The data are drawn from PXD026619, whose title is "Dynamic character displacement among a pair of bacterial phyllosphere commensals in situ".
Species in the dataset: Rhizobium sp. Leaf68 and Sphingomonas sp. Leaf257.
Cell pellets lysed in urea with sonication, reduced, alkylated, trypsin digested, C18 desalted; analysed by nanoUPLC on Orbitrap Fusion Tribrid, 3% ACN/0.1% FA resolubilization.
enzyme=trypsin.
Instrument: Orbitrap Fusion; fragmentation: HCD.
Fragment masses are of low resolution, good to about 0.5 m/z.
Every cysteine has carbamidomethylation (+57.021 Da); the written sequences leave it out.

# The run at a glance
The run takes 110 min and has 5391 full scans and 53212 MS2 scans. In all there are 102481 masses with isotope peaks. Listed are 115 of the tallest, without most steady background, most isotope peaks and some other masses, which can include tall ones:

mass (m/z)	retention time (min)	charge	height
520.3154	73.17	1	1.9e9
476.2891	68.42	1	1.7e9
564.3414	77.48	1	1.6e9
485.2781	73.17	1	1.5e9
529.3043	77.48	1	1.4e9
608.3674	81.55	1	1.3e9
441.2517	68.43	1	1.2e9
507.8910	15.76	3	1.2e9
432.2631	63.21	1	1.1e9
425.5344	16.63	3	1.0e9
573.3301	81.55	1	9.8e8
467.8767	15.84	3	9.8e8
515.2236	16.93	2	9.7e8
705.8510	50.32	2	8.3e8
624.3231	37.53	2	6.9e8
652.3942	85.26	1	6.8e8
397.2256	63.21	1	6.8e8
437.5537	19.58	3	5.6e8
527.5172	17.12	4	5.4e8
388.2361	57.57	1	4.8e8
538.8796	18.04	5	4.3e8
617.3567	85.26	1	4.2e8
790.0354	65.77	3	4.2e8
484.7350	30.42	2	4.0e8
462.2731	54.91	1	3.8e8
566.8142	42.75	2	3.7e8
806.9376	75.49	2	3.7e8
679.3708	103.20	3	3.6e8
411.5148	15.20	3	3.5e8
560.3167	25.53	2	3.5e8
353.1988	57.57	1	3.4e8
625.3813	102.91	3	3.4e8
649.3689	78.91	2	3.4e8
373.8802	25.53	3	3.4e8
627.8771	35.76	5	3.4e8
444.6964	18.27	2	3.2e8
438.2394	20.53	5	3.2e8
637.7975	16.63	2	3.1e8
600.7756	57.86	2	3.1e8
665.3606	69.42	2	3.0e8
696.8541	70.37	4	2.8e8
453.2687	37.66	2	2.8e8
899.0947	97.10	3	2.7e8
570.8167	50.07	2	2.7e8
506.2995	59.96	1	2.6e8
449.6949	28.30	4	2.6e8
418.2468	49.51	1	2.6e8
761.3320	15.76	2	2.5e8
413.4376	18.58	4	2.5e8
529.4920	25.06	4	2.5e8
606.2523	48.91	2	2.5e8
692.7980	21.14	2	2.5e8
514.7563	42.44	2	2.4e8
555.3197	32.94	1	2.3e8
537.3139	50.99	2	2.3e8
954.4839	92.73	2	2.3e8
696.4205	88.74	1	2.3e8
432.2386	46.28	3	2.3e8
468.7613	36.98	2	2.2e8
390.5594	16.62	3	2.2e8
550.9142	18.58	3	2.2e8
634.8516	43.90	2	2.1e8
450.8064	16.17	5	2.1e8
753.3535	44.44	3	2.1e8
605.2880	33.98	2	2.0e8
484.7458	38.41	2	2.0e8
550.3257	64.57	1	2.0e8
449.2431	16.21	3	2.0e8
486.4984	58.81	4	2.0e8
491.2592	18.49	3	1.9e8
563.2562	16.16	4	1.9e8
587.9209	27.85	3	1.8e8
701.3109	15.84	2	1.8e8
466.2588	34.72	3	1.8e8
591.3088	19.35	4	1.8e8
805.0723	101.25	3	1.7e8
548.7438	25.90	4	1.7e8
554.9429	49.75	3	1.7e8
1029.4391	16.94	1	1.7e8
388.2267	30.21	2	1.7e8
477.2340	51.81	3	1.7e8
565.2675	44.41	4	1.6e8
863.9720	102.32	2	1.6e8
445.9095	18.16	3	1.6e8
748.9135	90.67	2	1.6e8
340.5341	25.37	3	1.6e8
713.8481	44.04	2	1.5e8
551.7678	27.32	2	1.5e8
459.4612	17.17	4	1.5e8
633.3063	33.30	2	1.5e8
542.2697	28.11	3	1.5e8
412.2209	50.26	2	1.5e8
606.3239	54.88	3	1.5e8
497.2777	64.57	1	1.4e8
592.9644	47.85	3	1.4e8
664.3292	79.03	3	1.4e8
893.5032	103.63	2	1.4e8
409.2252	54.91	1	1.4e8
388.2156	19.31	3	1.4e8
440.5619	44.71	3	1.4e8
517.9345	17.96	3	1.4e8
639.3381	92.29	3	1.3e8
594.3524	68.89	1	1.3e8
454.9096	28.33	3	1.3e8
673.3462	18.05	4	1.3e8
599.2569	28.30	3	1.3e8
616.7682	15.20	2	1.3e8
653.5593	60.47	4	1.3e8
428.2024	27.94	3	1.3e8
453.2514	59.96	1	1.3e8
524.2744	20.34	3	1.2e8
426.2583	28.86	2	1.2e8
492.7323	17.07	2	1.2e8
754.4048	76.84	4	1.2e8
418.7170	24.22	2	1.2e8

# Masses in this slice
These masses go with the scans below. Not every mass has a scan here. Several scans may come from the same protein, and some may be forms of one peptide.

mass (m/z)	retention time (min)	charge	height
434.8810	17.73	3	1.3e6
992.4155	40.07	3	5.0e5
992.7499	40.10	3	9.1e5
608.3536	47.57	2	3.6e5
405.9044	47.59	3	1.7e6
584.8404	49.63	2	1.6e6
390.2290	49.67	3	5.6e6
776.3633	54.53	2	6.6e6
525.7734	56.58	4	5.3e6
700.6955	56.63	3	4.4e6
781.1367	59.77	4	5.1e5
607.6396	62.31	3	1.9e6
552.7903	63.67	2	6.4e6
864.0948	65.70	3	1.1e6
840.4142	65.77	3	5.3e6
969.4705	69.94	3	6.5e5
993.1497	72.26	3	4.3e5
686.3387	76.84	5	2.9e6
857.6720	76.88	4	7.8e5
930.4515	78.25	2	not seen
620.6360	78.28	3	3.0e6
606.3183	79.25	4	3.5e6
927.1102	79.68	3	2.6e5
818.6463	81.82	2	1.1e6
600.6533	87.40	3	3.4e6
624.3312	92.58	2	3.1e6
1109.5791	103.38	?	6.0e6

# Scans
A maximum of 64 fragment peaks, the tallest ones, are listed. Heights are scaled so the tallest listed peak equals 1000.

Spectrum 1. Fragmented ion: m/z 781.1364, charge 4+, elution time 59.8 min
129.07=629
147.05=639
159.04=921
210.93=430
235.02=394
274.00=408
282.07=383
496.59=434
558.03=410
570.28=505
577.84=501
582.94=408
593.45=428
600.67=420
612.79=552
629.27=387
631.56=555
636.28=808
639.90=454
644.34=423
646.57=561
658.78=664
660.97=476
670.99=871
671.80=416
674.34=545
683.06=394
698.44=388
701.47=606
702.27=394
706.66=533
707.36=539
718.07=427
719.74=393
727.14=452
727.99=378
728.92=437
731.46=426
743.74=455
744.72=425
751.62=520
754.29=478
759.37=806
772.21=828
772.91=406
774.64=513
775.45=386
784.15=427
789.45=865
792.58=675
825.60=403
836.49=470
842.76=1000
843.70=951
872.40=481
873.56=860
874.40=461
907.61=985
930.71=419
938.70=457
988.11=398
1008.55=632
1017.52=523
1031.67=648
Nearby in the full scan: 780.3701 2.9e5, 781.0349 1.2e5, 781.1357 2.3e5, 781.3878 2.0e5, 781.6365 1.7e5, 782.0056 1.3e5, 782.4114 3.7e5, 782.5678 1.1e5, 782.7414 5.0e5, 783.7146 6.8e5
Proposed peptide: AKANM[Oxidation]AADTTDTTETGDAPLIDLNEASIKK
Probability: 90%
Protein: RNA polymerase sigma factor RpoD (rpoD, A0A147J5I8, Sphingomonas sanguinis)
Peak assignments:
  129.07 y1-H2O
  147.05 y1
  674.34 b7
  789.45 y7
  792.58 y15++
  907.61 y17++
  1008.55 y19++
  1017.52 y9

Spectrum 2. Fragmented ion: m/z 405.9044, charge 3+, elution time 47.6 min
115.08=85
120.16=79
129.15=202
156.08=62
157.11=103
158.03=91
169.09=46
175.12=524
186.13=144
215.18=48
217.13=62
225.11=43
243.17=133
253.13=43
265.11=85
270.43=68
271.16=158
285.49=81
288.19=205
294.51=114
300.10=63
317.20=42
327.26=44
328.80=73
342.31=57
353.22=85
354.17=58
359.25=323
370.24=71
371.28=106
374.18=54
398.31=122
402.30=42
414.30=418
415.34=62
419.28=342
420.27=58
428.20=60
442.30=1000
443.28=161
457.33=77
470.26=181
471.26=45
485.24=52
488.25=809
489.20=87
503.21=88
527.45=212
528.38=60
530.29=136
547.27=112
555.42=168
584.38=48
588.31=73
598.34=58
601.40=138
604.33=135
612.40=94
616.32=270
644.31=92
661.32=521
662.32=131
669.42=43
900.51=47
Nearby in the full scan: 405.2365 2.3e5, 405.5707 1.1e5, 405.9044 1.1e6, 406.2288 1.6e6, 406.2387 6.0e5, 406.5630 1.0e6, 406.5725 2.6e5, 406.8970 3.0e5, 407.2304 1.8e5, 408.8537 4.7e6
Proposed peptide: RLTALGGQMLR
Probability: 99%
Protein: RNA polymerase sigma factor RpoD (rpoD, A0A147J5I8, Sphingomonas sanguinis)
Peak assignments:
  129.15 a1
  157.11 y1-H2O
  175.12 y1
  186.13 b3++
  253.13 b2-NH3
  271.16 y2-NH3
  288.19 y2
  353.22 b3-H2O
  371.28 b3
  402.30 y3-NH3
  414.30 a4 or y8-H2O++
  419.28 y3
  420.27 y3 13C
  442.30 b4
  443.28 b4 13C
  530.29 y10++ or y4-NH3
  547.27 y4
  555.42 b5
  604.33 y5
  612.40 b6
  644.31 y6-NH3
  661.32 y6
  662.32 y6 13C
  669.42 b7

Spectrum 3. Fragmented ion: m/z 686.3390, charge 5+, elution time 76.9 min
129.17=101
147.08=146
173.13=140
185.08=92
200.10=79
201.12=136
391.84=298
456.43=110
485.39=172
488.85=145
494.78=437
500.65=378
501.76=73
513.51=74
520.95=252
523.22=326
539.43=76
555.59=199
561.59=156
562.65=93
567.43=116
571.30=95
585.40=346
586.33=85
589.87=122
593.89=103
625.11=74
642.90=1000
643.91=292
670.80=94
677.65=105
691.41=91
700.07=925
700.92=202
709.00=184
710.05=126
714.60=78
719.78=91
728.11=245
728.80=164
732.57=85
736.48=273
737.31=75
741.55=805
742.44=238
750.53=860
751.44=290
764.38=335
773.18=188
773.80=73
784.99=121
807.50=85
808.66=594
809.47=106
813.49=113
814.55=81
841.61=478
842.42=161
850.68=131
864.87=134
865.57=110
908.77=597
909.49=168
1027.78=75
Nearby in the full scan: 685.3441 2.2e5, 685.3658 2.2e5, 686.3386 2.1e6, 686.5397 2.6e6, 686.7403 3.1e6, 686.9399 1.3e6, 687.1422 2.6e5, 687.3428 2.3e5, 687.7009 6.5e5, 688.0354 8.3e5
Proposed peptide: RGPRAEDEEEDNTLSLAQMEETLKPQALEK
Probability: 99%
Protein: RNA polymerase sigma factor RpoD (rpoD, A0A147J5I8, Sphingomonas sanguinis)
Peak assignments:
  129.17 a1 or y1-H2O
  147.08 y1
  391.84 b7++
  456.43 b8++
  520.95 b9++
  567.43 b15+++
  571.30 y5-NH3 or y15-H2O+++
  585.40 b10++
  642.90 b11++
  677.65 y18+++
  700.07 b12++
  750.53 b13++
  764.38 b7-H2O
  773.18 y13++
  808.66 y14++
  813.49 y7
  841.61 b15-H2O++
  850.68 b15++
  864.87 y15++
  908.77 y16++
  1027.78 y9

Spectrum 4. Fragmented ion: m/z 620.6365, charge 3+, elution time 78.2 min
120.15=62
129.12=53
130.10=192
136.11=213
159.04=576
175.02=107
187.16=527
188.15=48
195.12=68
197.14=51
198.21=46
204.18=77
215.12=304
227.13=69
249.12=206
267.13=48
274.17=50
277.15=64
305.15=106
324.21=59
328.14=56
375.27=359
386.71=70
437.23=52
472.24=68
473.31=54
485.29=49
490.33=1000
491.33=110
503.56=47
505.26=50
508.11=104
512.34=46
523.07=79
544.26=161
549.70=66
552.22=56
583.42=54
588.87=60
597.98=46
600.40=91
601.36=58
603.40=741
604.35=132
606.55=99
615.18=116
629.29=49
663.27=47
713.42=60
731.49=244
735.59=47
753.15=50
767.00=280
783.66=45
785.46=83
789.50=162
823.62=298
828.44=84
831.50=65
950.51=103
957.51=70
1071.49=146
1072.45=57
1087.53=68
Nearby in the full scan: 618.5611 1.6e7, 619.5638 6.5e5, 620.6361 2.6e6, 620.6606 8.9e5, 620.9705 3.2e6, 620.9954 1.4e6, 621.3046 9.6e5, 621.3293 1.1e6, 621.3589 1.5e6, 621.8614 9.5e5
Proposed peptide: YLGHELDENWLDTVR
Probability: 99%
Protein: RNA polymerase sigma factor RpoD (rpoD, A0A147J5I8, Sphingomonas sanguinis)
Peak assignments:
  136.11 immonium Y
  159.04 immonium W
  175.02 y1
  249.12 a2
  274.17 y2
  277.15 b2
  375.27 y3
  472.24 y4-H2O
  490.33 y4
  491.33 y4 13C
  600.40 b5
  603.40 y5
  604.35 y5 13C
  629.29 b10++
  713.42 b6
  789.50 y6
  828.44 b7
  957.51 b8
  1071.49 b9
  1072.45 b9 13C

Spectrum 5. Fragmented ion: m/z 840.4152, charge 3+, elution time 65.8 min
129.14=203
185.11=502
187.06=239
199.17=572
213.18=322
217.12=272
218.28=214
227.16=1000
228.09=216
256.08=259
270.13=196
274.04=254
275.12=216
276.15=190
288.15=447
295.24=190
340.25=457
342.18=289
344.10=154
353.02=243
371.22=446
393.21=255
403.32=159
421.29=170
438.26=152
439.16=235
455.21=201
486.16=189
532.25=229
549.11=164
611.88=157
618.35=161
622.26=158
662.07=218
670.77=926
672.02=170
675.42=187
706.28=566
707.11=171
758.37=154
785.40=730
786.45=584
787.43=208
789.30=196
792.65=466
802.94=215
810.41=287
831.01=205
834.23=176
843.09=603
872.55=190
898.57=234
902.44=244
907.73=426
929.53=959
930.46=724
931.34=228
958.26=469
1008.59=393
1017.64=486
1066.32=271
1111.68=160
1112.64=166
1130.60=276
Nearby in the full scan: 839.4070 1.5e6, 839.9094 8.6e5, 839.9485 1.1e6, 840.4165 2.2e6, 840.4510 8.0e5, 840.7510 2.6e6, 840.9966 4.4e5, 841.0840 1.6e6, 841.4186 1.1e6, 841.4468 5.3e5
Relative to scan 1, the neutral mass is about 602.29 Da lighter. The peaks in common include that scan's y7, y9, y15++, y17++ and y19++.
Proposed peptide: ADTTDTTETGDAPLIDLNEASIKK
Probability: 99%
Protein: RNA polymerase sigma factor RpoD (rpoD, A0A147J5I8, Sphingomonas sanguinis)
Peak assignments:
  129.14 y1-H2O
  187.06 b2
  270.13 b3-H2O
  288.15 b3
  371.22 b4-H2O or y3-NH3
  486.16 b5-H2O
  662.07 y12-H2O++
  670.77 y12++
  675.42 y6
  706.28 b7 or y13++
  789.30 y7
  792.65 y15++
  843.09 y16++
  902.44 y8
  907.73 y17++
  958.26 y18++
  1008.59 y19++
  1017.64 y9
  1066.32 y20++ or b21++
  1112.64 y10-H2O
  1130.60 y10

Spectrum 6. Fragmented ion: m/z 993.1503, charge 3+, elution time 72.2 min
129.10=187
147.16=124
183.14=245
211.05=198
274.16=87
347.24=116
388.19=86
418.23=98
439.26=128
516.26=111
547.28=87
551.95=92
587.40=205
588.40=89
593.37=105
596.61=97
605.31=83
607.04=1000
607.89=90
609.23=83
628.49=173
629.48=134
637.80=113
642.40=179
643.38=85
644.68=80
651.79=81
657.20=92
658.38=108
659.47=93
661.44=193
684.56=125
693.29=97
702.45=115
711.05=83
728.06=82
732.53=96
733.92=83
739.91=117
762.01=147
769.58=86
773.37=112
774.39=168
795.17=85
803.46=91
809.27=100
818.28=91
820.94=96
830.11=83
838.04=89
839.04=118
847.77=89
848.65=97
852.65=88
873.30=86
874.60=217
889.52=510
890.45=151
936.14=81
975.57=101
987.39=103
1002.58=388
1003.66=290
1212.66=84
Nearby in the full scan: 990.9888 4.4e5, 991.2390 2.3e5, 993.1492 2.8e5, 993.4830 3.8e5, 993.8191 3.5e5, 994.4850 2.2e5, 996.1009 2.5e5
Proposed peptide: AKANMAADTTDTTETGDAPLIDLNEASIK
Probability: 99%
Protein: RNA polymerase sigma factor RpoD (rpoD, A0A147J5I8, Sphingomonas sanguinis)
Peak assignments:
  129.10 y1-H2O
  147.16 y1
  183.14 b2-NH3
  274.16 y5++
  347.24 y3
  418.23 y4
  516.26 b5
  547.28 y5
  587.40 b6
  588.40 b6 13C
  596.61 b12++
  607.04 y11++
  642.40 y12++
  658.38 b7
  661.44 y6
  702.45 b14-H2O++
  762.01 b15++
  773.37 b8
  774.39 y7
  839.04 b17-H2O++
  874.60 b18-H2O++ or b9
  889.52 y8
  890.45 y8 13C
  975.57 b10
  987.39 precursor-H2O+++
  1002.58 y9
  1003.66 y9 13C
  1212.66 y11

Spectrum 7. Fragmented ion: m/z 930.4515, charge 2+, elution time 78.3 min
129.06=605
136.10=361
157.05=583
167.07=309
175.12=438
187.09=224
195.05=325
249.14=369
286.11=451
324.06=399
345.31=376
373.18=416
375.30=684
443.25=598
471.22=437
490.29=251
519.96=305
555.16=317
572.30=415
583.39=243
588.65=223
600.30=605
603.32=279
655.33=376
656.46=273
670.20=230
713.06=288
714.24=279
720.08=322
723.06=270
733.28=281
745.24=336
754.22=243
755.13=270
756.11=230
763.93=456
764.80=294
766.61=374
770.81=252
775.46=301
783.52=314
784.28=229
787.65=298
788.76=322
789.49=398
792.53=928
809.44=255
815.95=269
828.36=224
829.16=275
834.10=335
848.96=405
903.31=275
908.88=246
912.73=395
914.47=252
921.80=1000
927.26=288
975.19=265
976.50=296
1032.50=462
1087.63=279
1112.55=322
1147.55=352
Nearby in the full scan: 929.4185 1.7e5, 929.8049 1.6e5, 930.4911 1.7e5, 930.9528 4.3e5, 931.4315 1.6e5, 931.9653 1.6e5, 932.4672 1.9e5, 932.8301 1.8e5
The same neutral mass as scan 4, in a different charge state and at about the same time. The peaks in common include that scan's b5, b7, y1, y3, y4, y5 and y6.
Proposed peptide: YLGHELDENWLDTVR
Probability: 99%
Protein: RNA polymerase sigma factor RpoD (rpoD, A0A147J5I8, Sphingomonas sanguinis)
Peak assignments:
  157.05 y1-H2O
  175.12 y1
  249.14 a2
  375.30 y3
  443.25 a4 or y7-H2O++
  471.22 b4
  490.29 y4
  572.30 a5
  600.30 b5
  603.32 y5
  763.93 y12++
  789.49 y6
  792.53 y13++
  828.36 b7
  848.96 y14++
  921.80 precursor-H2O++
  1032.50 y8
  1147.55 y9

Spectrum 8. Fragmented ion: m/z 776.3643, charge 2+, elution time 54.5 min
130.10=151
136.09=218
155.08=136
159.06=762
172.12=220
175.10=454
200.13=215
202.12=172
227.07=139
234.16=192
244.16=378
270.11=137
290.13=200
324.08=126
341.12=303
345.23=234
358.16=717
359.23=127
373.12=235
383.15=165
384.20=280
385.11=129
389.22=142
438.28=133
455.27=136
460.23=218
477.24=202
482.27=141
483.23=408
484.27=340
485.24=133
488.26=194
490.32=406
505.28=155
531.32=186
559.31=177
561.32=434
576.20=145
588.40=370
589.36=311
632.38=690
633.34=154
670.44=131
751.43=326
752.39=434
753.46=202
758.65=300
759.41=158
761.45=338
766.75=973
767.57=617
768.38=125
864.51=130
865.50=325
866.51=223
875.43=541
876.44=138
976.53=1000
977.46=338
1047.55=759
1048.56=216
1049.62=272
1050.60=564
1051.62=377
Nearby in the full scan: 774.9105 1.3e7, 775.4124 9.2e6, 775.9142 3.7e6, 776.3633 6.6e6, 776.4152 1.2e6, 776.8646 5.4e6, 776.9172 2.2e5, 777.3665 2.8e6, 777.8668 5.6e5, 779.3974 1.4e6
Proposed peptide: WGNFATNEAATVDR
Probability: 99%
Protein: RNA polymerase sigma factor RpoD (rpoD, A0A147J5I8, Sphingomonas sanguinis)
Peak assignments:
  175.10 y1
  244.16 b2
  290.13 y2
  341.12 b3-NH3
  358.16 b3
  359.23 b3 13C
  389.22 y3
  438.28 y8++
  477.24 a4
  488.26 b4-NH3
  490.32 y4
  505.28 b4
  559.31 b5-NH3
  561.32 y5
  576.20 b5
  632.38 y6
  633.34 y6 13C
  761.45 y7
  875.43 y8
  876.44 y8 13C
  976.53 y9
  977.46 y9 13C
  1047.55 y10
  1048.56 y10 13C

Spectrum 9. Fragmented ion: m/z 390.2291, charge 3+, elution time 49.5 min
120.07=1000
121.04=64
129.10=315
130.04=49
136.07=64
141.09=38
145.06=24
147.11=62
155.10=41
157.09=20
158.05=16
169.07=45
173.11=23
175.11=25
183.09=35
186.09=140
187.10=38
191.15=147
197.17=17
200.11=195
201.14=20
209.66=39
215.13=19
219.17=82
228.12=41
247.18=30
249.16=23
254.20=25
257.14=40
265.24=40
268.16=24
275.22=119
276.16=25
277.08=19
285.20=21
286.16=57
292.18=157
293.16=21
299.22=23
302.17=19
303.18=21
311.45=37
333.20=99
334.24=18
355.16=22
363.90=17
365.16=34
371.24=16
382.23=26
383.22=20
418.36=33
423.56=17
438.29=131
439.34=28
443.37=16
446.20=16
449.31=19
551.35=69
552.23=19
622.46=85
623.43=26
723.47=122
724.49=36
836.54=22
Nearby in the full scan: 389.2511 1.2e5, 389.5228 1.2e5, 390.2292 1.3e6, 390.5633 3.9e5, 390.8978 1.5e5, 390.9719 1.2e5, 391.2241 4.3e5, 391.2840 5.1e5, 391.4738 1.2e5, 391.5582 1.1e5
Proposed peptide: FANITAIYKK
Probability: 99%
Protein: RNA polymerase sigma factor RpoD (rpoD, A0A147J5I8, Sphingomonas sanguinis)
Peak assignments:
  120.07 immonium F
  129.10 y1-H2O
  136.07 immonium Y
  147.11 y1
  191.15 a2
  219.17 b2
  275.22 y2
  333.20 b3
  438.29 y3
  439.34 y3 13C
  551.35 y4
  552.23 y4 13C
  622.46 y5
  623.43 y5 13C
  723.47 y6
  724.49 y6 13C
  836.54 y7

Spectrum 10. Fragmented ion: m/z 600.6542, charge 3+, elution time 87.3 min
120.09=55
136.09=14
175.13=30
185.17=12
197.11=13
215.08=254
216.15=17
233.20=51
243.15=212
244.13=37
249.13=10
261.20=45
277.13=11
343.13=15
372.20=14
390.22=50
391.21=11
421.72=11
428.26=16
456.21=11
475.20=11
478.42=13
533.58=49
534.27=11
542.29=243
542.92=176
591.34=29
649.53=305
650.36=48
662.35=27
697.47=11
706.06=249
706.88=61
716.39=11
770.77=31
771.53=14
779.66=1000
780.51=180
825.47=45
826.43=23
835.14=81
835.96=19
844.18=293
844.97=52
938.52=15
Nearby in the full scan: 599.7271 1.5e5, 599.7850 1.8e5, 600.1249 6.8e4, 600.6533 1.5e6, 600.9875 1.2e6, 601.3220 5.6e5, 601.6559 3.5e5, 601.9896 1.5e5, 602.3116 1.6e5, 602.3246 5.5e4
Proposed peptide: IEFLVDQLYAYNRR
Probability: 99%
Protein: a variant or close relative of RNA polymerase sigma factor RpoD (rpoD, A0A147J5I8, Sphingomonas sanguinis)
Peak assignments:
  120.09 immonium F
  175.13 y1
  215.08 a2
  243.15 b2
  390.22 b3
  391.21 b3 13C
  542.29 y8++
  649.53 y10++
  662.35 y5-NH3
  706.06 y11++
  779.66 y12++
  825.47 y6-NH3
  826.43 y6-NH3 13C
  835.14 y13-H2O++
  844.18 y13++

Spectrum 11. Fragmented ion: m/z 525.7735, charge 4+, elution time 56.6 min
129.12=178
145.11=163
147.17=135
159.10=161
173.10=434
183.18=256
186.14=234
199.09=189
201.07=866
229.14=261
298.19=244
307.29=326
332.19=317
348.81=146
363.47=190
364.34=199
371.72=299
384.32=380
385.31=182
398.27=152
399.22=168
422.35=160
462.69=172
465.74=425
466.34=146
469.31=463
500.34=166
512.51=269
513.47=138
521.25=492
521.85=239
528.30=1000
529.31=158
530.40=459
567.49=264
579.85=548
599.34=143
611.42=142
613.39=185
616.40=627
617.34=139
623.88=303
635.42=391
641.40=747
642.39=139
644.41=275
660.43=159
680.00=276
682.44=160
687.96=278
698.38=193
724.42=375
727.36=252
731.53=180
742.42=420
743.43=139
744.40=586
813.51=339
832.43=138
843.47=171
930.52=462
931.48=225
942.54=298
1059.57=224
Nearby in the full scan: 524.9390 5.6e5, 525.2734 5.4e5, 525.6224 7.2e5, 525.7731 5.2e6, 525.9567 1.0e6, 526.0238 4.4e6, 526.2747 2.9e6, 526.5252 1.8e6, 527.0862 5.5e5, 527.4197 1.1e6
Proposed peptide: LREELTAEVESVQFHNAK
Probability: 99%
Protein: RNA polymerase sigma factor RpoD (rpoD, A0A147J5I8, Sphingomonas sanguinis)
Peak assignments:
  129.12 y1-H2O
  147.17 y1
  332.19 y3
  371.72 b6++
  399.22 b3
  422.35 y7++
  465.74 y8++
  469.31 y4
  500.34 a4
  512.51 b9-H2O++
  528.30 b4
  529.31 b4 13C
  530.40 y9++
  579.85 y10++
  599.34 y5-NH3
  613.39 a5
  616.40 y5
  617.34 y5 13C
  641.40 b5
  642.39 b5 13C
  644.41 y11++
  680.00 y12++
  724.42 b6-H2O
  727.36 y6-NH3
  742.42 b6
  743.43 b6 13C
  744.40 y6
  813.51 b7
  843.47 y7
  930.52 y8
  931.48 y8 13C
  942.54 b8
  1059.57 y9

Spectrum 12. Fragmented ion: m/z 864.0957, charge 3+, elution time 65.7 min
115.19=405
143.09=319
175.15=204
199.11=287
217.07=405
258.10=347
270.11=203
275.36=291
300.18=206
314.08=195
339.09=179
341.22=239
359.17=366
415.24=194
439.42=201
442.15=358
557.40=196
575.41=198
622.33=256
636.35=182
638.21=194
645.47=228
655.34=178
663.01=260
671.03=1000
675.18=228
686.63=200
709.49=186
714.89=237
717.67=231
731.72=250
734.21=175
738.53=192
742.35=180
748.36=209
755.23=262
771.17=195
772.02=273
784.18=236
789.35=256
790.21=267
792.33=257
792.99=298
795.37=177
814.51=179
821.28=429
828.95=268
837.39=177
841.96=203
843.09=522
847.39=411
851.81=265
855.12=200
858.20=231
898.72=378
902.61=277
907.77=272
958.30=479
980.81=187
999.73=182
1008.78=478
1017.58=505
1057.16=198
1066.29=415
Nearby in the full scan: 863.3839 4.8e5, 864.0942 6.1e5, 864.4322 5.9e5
Relative to scan 5, this peptide measures about 71.04 Da heavier. Shared peaks include scan 5's y7, y8, y9, y12++, y15++, y16++, y17++ and y19++. Shifted by that mass: that scan's b2 to 258.10 (b3 here), b3 to 359.17 (b4 here).
Proposed peptide: AADTTDTTETGDAPLIDLNEASIKK
Probability: 99%
Protein: RNA polymerase sigma factor RpoD (rpoD, A0A147J5I8, Sphingomonas sanguinis)
Peak assignments:
  115.19 a2
  143.09 b2
  258.10 b3
  275.36 y2
  341.22 b4-H2O
  359.17 b4
  671.03 y12++
  789.35 y7
  792.33 y15++
  843.09 y16++
  858.20 precursor-H2O+++
  902.61 y8
  907.77 y17++
  958.30 y18++ or b19++
  1008.78 y19++
  1017.58 y9
  1057.16 y20-H2O++
  1066.29 y20++

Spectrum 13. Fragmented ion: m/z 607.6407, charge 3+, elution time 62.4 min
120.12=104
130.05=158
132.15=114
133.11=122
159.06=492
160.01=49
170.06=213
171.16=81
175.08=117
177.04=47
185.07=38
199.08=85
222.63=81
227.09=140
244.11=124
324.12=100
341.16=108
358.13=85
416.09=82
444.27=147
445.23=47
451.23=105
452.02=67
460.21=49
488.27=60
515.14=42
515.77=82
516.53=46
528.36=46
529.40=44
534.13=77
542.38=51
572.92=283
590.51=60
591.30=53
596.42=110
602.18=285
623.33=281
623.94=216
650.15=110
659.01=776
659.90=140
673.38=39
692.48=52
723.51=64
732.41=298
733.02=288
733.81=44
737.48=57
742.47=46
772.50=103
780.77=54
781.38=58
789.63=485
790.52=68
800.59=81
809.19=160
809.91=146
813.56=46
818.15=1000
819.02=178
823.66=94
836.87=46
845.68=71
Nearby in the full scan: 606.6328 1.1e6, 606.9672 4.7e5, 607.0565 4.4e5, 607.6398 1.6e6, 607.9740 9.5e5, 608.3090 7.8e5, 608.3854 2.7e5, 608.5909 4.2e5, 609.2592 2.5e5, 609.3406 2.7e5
Relative to scan 8, this peptide measures about 269.19 Da heavier. The peaks in common include that scan's b2, b3 and y1. Moved by the same mass, divided by the ion's charge: scan 8's y8++ to 572.92 (y10++ here).
Proposed peptide: WGNFATNEAATVDRIR
Probability: 99%
Protein: RNA polymerase sigma factor RpoD (rpoD, A0A147J5I8, Sphingomonas sanguinis)
Peak assignments:
  120.12 immonium F
  159.06 immonium W
  175.08 y1
  222.63 y3++
  244.11 b2
  341.16 b3-NH3
  358.13 b3
  416.09 y11+++ or y7++
  444.27 y3
  445.23 y3 13C
  451.23 y8++
  515.77 y9++
  542.38 y4-NH3
  572.92 y10++
  623.33 y11++
  659.01 y12++
  732.41 y13++
  742.47 y6-NH3
  789.63 y14++
  818.15 y15++

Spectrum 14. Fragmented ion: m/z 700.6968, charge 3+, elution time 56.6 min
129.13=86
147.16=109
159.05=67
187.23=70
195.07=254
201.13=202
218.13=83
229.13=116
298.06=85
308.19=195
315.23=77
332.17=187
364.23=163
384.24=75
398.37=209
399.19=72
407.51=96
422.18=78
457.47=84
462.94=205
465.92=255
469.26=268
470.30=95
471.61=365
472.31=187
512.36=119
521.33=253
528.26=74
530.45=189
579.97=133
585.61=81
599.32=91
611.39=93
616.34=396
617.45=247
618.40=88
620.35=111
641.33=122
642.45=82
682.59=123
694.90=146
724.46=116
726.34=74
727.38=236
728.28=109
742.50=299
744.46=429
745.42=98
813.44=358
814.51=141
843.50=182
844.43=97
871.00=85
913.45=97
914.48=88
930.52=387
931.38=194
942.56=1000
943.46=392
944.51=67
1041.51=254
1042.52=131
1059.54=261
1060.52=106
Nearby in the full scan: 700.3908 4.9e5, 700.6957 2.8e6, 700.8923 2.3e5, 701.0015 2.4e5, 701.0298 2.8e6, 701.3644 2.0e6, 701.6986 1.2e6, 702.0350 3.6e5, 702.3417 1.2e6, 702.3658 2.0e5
The same neutral mass as scan 11, in a different charge state and at about the same time. Recurring here: scan 11's y6, y7, y7++, y8, y8++, y9, y9++ and y10++.
Proposed peptide: LREELTAEVESVQFHNAK
Probability: 99%
Protein: RNA polymerase sigma factor RpoD (rpoD, A0A147J5I8, Sphingomonas sanguinis)
Peak assignments:
  129.13 y1-H2O
  147.16 y1
  201.13 y2-NH3
  218.13 y2
  315.23 y3-NH3
  332.17 y3
  407.51 b7++
  422.18 y7++
  465.92 y8++
  469.26 y4
  470.30 y4 13C
  471.61 b8++
  512.36 b9-H2O++
  521.33 b9++ or y9-H2O++
  528.26 b4
  530.45 y9++
  579.97 y10++
  599.32 y5-NH3
  616.34 y5
  620.35 b11-H2O++
  641.33 b5
  694.90 precursor-H2O+++
  724.46 b6-H2O
  726.34 y6-H2O
  727.38 y6-NH3
  728.28 y6-NH3 13C
  742.50 b6
  744.46 y6
  745.42 y6 13C
  813.44 b7
  814.51 b7 13C
  843.50 y7
  844.43 y7 13C
  913.45 y8-NH3
  930.52 y8
  931.38 y8 13C
  942.56 b8
  943.46 b8 13C
  1041.51 b9 or y9-H2O
  1059.54 y9
  1060.52 y9 13C

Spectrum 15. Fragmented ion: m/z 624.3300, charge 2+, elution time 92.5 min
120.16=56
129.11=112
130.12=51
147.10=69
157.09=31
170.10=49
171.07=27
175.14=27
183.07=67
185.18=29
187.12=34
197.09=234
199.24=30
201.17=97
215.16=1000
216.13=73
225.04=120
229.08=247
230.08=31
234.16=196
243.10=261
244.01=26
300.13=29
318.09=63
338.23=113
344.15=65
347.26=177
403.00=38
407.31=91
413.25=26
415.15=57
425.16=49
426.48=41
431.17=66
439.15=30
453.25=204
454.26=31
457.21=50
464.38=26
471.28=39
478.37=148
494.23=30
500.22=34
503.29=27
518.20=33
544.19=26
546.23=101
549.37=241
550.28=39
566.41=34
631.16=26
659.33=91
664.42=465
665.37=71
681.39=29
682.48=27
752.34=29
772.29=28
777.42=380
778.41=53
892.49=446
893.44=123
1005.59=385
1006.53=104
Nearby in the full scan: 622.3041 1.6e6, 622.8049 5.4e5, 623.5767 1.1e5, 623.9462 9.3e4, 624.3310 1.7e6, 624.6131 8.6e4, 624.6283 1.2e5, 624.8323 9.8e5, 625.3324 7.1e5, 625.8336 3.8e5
Proposed peptide: EILDLDAMLSK
Probability: 99%
Protein: RNA polymerase sigma factor RpoD (rpoD, A0A147J5I8, Sphingomonas sanguinis)
Peak assignments:
  129.11 y1-H2O
  147.10 y1
  215.16 a2
  225.04 b2-H2O
  234.16 y2
  243.10 b2
  338.23 b3-H2O
  347.26 y3
  453.25 b4-H2O
  471.28 b4
  478.37 y4
  503.29 y9++
  549.37 y5
  550.28 y5 13C
  566.41 b5-H2O
  664.42 y6
  665.37 y6 13C
  681.39 b6-H2O
  752.34 b7-H2O
  777.42 y7
  778.41 y7 13C
  892.49 y8
  893.44 y8 13C
  1005.59 y9
  1006.53 y9 13C

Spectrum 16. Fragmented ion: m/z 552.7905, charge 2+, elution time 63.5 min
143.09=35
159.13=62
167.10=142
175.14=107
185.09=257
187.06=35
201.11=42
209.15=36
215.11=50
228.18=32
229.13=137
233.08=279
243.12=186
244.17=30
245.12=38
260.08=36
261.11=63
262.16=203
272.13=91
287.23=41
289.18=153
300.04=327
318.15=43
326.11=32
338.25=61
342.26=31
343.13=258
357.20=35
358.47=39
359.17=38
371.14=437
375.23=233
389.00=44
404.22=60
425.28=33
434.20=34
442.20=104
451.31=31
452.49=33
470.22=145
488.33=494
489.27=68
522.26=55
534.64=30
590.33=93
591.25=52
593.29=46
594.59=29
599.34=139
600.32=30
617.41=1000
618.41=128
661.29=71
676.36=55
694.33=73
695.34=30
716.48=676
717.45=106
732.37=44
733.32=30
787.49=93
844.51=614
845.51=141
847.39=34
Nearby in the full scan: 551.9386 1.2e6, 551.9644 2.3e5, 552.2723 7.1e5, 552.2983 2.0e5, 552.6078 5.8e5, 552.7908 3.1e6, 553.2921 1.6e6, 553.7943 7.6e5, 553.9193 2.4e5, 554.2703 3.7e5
Proposed peptide: EMGAVELLSR
Probability: 99%
Protein: RNA polymerase sigma factor RpoD (rpoD, A0A147J5I8, Sphingomonas sanguinis)
Peak assignments:
  175.14 y1
  233.08 a2
  243.12 b2-H2O
  245.12 y2-NH3
  261.11 b2
  262.16 y2
  300.04 b3-H2O
  318.15 b3
  357.20 y3-H2O
  371.14 b4-H2O
  375.23 y3
  470.22 b5-H2O
  488.33 y4
  489.27 y4 13C
  599.34 y5-H2O or b6-H2O
  617.41 y5
  618.41 y5 13C
  716.48 y6
  717.45 y6 13C
  787.49 y7
  844.51 y8
  845.51 y8 13C

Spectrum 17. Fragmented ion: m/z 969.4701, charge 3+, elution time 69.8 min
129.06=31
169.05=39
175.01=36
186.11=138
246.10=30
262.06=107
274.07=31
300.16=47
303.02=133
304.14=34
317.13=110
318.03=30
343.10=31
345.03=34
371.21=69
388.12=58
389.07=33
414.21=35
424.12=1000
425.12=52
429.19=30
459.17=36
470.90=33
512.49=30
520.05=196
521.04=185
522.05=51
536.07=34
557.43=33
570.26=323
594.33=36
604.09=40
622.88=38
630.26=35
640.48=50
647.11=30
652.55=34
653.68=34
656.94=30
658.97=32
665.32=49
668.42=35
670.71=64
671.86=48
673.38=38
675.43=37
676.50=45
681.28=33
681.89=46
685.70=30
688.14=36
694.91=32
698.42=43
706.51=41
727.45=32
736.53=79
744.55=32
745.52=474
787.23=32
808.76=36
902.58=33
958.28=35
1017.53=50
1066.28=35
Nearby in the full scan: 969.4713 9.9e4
Against scan 12, this peptide measures about 316.12 Da heavier. Shared peaks include that scan's y8 and y9. Moved by the same mass: scan 12's b2 to 459.17 (b5 here).
Proposed peptide: ANMAADTTDTTETGDAPLIDLNEASIKK
Probability: 90%
Protein: RNA polymerase sigma factor RpoD (rpoD, A0A147J5I8, Sphingomonas sanguinis)
Peak assignments:
  169.05 b2-NH3
  186.11 b2
  317.13 b3
  388.12 b4
  459.17 b5
  675.43 y6
  902.58 y8
  1017.53 y9

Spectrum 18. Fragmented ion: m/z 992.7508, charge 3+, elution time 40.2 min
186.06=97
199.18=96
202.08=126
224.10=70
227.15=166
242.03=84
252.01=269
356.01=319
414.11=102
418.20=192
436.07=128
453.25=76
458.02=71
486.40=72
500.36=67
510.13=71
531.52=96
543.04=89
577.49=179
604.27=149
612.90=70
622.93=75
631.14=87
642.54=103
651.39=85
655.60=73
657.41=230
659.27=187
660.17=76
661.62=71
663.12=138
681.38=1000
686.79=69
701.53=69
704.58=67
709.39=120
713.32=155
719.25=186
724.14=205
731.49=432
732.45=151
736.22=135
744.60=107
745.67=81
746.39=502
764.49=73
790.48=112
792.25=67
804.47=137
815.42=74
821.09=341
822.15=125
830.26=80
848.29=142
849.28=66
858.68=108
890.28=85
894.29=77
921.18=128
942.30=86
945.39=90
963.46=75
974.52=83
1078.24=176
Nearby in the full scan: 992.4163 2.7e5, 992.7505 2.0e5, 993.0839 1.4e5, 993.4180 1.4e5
Proposed peptide: NAGPQFKEEEEPEEPSVDDEDGEGGER picked at isotope +1
Probability: 90%
Protein: a variant or close relative of RNA polymerase sigma factor RpoD (rpoD, A0A147J5I8, Sphingomonas sanguinis)
Peak assignments:
  186.06 b2
  418.20 y4
  604.27 y6
  681.38 y13++
  719.25 y7
  830.26 y8-H2O
  848.29 y8
  849.28 y8 13C
  858.68 y16++
  963.46 y9
  1078.24 y10

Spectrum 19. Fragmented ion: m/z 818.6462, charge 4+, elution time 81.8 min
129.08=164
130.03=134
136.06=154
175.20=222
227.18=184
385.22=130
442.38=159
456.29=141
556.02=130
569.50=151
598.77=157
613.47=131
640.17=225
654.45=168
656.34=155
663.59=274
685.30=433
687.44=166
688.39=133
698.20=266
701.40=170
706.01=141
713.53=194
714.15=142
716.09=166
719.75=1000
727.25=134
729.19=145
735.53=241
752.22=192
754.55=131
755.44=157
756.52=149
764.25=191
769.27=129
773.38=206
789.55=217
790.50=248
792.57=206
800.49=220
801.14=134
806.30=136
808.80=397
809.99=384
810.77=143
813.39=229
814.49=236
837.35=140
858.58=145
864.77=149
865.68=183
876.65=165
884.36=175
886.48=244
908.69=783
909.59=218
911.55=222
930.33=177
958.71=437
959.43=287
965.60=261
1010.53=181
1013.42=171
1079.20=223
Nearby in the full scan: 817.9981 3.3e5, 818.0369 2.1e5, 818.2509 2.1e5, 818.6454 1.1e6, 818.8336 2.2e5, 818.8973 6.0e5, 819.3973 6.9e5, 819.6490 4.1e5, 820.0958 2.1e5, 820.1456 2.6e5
Compared with scan 3, this peptide measures about 156.10 Da lighter. Recurring here: that scan's y7, y14++ and y16++.
Proposed peptide: GPRAEDEEEDNTLSLAQMEETLKPQALEK
Probability: 85%
Alternative assignments: none of these (15%)
Protein: RNA polymerase sigma factor RpoD (rpoD, A0A147J5I8, Sphingomonas sanguinis)
Peak assignments:
  129.08 y1-H2O
  685.30 y6
  755.44 b7
  808.80 y14++
  813.39 y7
  814.49 precursor-H2O++++
  864.77 b16++ or y15++
  884.36 b8
  908.69 y16++
  1013.42 b9

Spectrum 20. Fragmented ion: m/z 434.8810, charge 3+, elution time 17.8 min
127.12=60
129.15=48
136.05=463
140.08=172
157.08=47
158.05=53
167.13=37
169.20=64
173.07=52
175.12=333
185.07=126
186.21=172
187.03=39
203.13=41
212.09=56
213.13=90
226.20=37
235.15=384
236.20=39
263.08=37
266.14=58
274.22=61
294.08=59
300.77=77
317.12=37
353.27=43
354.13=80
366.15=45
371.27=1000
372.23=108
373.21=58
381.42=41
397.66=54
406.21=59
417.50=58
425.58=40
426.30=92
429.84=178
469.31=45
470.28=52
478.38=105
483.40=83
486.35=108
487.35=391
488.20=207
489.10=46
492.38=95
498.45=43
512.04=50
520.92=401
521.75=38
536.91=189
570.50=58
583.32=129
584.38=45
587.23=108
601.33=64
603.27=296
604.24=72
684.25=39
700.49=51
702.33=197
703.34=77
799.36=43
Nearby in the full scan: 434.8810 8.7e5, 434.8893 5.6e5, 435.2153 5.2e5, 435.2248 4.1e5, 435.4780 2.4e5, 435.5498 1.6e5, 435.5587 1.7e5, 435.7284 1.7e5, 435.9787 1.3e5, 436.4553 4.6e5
Proposed peptide: ETVDRTDDPVR
Probability: 99%
Protein: RNA polymerase sigma factor RpoD (rpoD, A0A147J5I8, Sphingomonas sanguinis)
Peak assignments:
  157.08 y1-H2O
  158.05 y1-NH3
  175.12 y1
  186.21 y3++
  203.13 a2
  213.13 b2-H2O
  274.22 y2
  353.27 y3-H2O
  354.13 y3-NH3
  371.27 y3
  372.23 y3 13C
  429.84 y7++
  478.38 y8-H2O++
  486.35 y4
  487.35 y8++
  536.91 y9++
  583.32 b5-H2O or y5-H2O
  587.23 y10++
  702.33 y6 or b6
  799.36 b7-H2O

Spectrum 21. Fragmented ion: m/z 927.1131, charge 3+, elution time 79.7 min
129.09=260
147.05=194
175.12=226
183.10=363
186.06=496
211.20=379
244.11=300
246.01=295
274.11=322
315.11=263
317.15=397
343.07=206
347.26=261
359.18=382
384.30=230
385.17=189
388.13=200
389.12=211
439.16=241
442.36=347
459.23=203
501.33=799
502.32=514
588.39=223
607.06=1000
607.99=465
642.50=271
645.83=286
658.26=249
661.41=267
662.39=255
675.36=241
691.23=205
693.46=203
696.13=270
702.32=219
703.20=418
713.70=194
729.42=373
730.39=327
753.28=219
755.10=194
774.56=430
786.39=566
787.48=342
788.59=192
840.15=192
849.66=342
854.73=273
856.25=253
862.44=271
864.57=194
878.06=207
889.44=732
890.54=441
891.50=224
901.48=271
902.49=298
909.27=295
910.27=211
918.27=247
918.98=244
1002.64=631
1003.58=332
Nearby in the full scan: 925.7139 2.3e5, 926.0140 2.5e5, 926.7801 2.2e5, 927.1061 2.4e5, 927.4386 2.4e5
Proposed peptide: ANMAADTTDTTETGDAPLIDLNEASIK picked at isotope +1
Probability: 90%
Protein: RNA polymerase sigma factor RpoD (rpoD, A0A147J5I8, Sphingomonas sanguinis)
Peak assignments:
  129.09 y1-H2O
  147.05 y1
  186.06 b2
  317.15 b3
  347.26 y3
  388.13 b4
  459.23 b5
  607.06 y11++
  642.50 y12++
  658.26 b7-NH3
  661.41 y6
  675.36 b7
  774.56 y7
  889.44 y8
  890.54 y8 13C
  1002.64 y9
  1003.58 y9 13C

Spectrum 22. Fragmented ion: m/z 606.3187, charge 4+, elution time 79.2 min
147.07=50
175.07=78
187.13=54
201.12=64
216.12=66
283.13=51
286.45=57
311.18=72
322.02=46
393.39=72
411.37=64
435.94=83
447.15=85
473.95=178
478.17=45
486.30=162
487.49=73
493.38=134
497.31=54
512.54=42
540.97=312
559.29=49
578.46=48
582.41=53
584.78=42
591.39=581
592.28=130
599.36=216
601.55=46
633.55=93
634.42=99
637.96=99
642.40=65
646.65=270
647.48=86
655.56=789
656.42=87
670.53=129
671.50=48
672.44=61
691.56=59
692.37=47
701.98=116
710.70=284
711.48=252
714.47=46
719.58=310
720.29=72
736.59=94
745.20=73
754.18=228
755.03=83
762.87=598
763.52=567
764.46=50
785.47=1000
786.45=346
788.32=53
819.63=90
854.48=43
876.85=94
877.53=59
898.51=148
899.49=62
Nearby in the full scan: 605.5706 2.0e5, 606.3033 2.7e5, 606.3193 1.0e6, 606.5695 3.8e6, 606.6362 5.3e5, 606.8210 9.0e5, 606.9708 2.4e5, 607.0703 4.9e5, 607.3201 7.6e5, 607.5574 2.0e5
Proposed peptide: IRSEIADISQQTGMALTEFRR
Probability: 99%
Protein: RNA polymerase sigma factor RpoD (rpoD, A0A147J5I8, Sphingomonas sanguinis)
Peak assignments:
  175.07 y1
  411.37 y6++
  486.30 b4
  493.38 b9++
  591.39 y10++
  599.36 b5
  642.40 a6
  646.65 y17+++ or y11-H2O++
  655.56 y11++
  670.53 b6
  671.50 b6 13C
  719.58 y12++
  762.87 y13++
  785.47 b7
  786.45 b7 13C
  819.63 y14++
  876.85 y15++
  898.51 b8

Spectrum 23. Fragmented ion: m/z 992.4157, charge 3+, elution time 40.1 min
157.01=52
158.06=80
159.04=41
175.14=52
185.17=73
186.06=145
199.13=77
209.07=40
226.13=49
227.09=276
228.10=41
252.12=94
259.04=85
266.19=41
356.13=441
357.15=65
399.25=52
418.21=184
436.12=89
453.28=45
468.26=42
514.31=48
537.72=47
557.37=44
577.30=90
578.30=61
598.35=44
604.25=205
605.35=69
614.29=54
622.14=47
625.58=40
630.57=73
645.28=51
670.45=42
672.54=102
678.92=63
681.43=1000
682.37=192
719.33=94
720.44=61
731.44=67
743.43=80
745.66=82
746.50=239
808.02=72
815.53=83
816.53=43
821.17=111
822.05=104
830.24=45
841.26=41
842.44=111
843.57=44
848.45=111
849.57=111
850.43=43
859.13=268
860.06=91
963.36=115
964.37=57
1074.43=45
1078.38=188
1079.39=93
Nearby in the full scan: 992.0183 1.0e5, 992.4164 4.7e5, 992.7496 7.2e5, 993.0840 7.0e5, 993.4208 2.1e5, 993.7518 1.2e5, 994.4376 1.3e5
Proposed peptide: NAGPQFKEEEEPEEPSVDDEDGEGGER
Probability: 99%
Protein: a variant or close relative of RNA polymerase sigma factor RpoD (rpoD, A0A147J5I8, Sphingomonas sanguinis)
Peak assignments:
  175.14 y1
  186.06 b2
  226.13 b3-NH3
  418.21 y4
  468.26 b5
  598.35 b6-NH3
  604.25 y6
  605.35 y6 13C
  678.92 b12++
  681.43 y13++
  719.33 y7
  745.66 y14++
  808.02 b14++
  848.45 y8
  859.13 y16++
  963.36 y9
  964.37 y9 13C
  1078.38 y10
  1079.39 y10 13C

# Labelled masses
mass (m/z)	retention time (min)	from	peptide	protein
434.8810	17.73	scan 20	ETVDRTDDPVR	rpoD
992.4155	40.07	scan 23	NAGPQFKEEEEPEEPSVDDEDGEGGER	a variant or close relative of rpoD
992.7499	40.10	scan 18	NAGPQFKEEEEPEEPSVDDEDGEGGER picked at isotope +1	a variant or close relative of rpoD
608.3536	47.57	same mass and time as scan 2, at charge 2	RLTALGGQMLR	rpoD
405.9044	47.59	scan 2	RLTALGGQMLR	rpoD
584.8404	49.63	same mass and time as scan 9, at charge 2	FANITAIYKK	rpoD
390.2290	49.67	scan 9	FANITAIYKK	rpoD
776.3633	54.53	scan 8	WGNFATNEAATVDR	rpoD
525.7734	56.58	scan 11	LREELTAEVESVQFHNAK	rpoD
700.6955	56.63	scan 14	LREELTAEVESVQFHNAK	rpoD
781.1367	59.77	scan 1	AKANM[Oxidation]AADTTDTTETGDAPLIDLNEASIKK	rpoD
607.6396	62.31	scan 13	WGNFATNEAATVDRIR	rpoD
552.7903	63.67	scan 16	EMGAVELLSR	rpoD
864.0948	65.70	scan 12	AADTTDTTETGDAPLIDLNEASIKK	rpoD
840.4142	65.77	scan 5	ADTTDTTETGDAPLIDLNEASIKK	rpoD
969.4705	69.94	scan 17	ANMAADTTDTTETGDAPLIDLNEASIKK	rpoD
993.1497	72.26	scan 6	AKANMAADTTDTTETGDAPLIDLNEASIK	rpoD
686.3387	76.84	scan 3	RGPRAEDEEEDNTLSLAQMEETLKPQALEK	rpoD
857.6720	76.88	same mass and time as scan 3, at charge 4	RGPRAEDEEEDNTLSLAQMEETLKPQALEK	rpoD
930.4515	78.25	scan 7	YLGHELDENWLDTVR	rpoD
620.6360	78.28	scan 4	YLGHELDENWLDTVR	rpoD
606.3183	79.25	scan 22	IRSEIADISQQTGMALTEFRR	rpoD
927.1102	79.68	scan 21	ANMAADTTDTTETGDAPLIDLNEASIK picked at isotope +1	rpoD
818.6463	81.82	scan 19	GPRAEDEEEDNTLSLAQMEETLKPQALEK	rpoD
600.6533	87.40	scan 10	IEFLVDQLYAYNRR	a variant or close relative of rpoD
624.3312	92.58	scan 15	EILDLDAMLSK	rpoD
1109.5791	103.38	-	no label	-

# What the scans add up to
- Scans 1, 2, 3, 4, 5, 6, 7, 8, 9, 10, 11, 12, 13, 14, 15, 16, 17, 18, 19, 20, 21, 22 and 23: 20 peptides of RNA polymerase sigma factor RpoD (rpoD, A0A147J5I8, Sphingomonas sanguinis) or of its close relatives.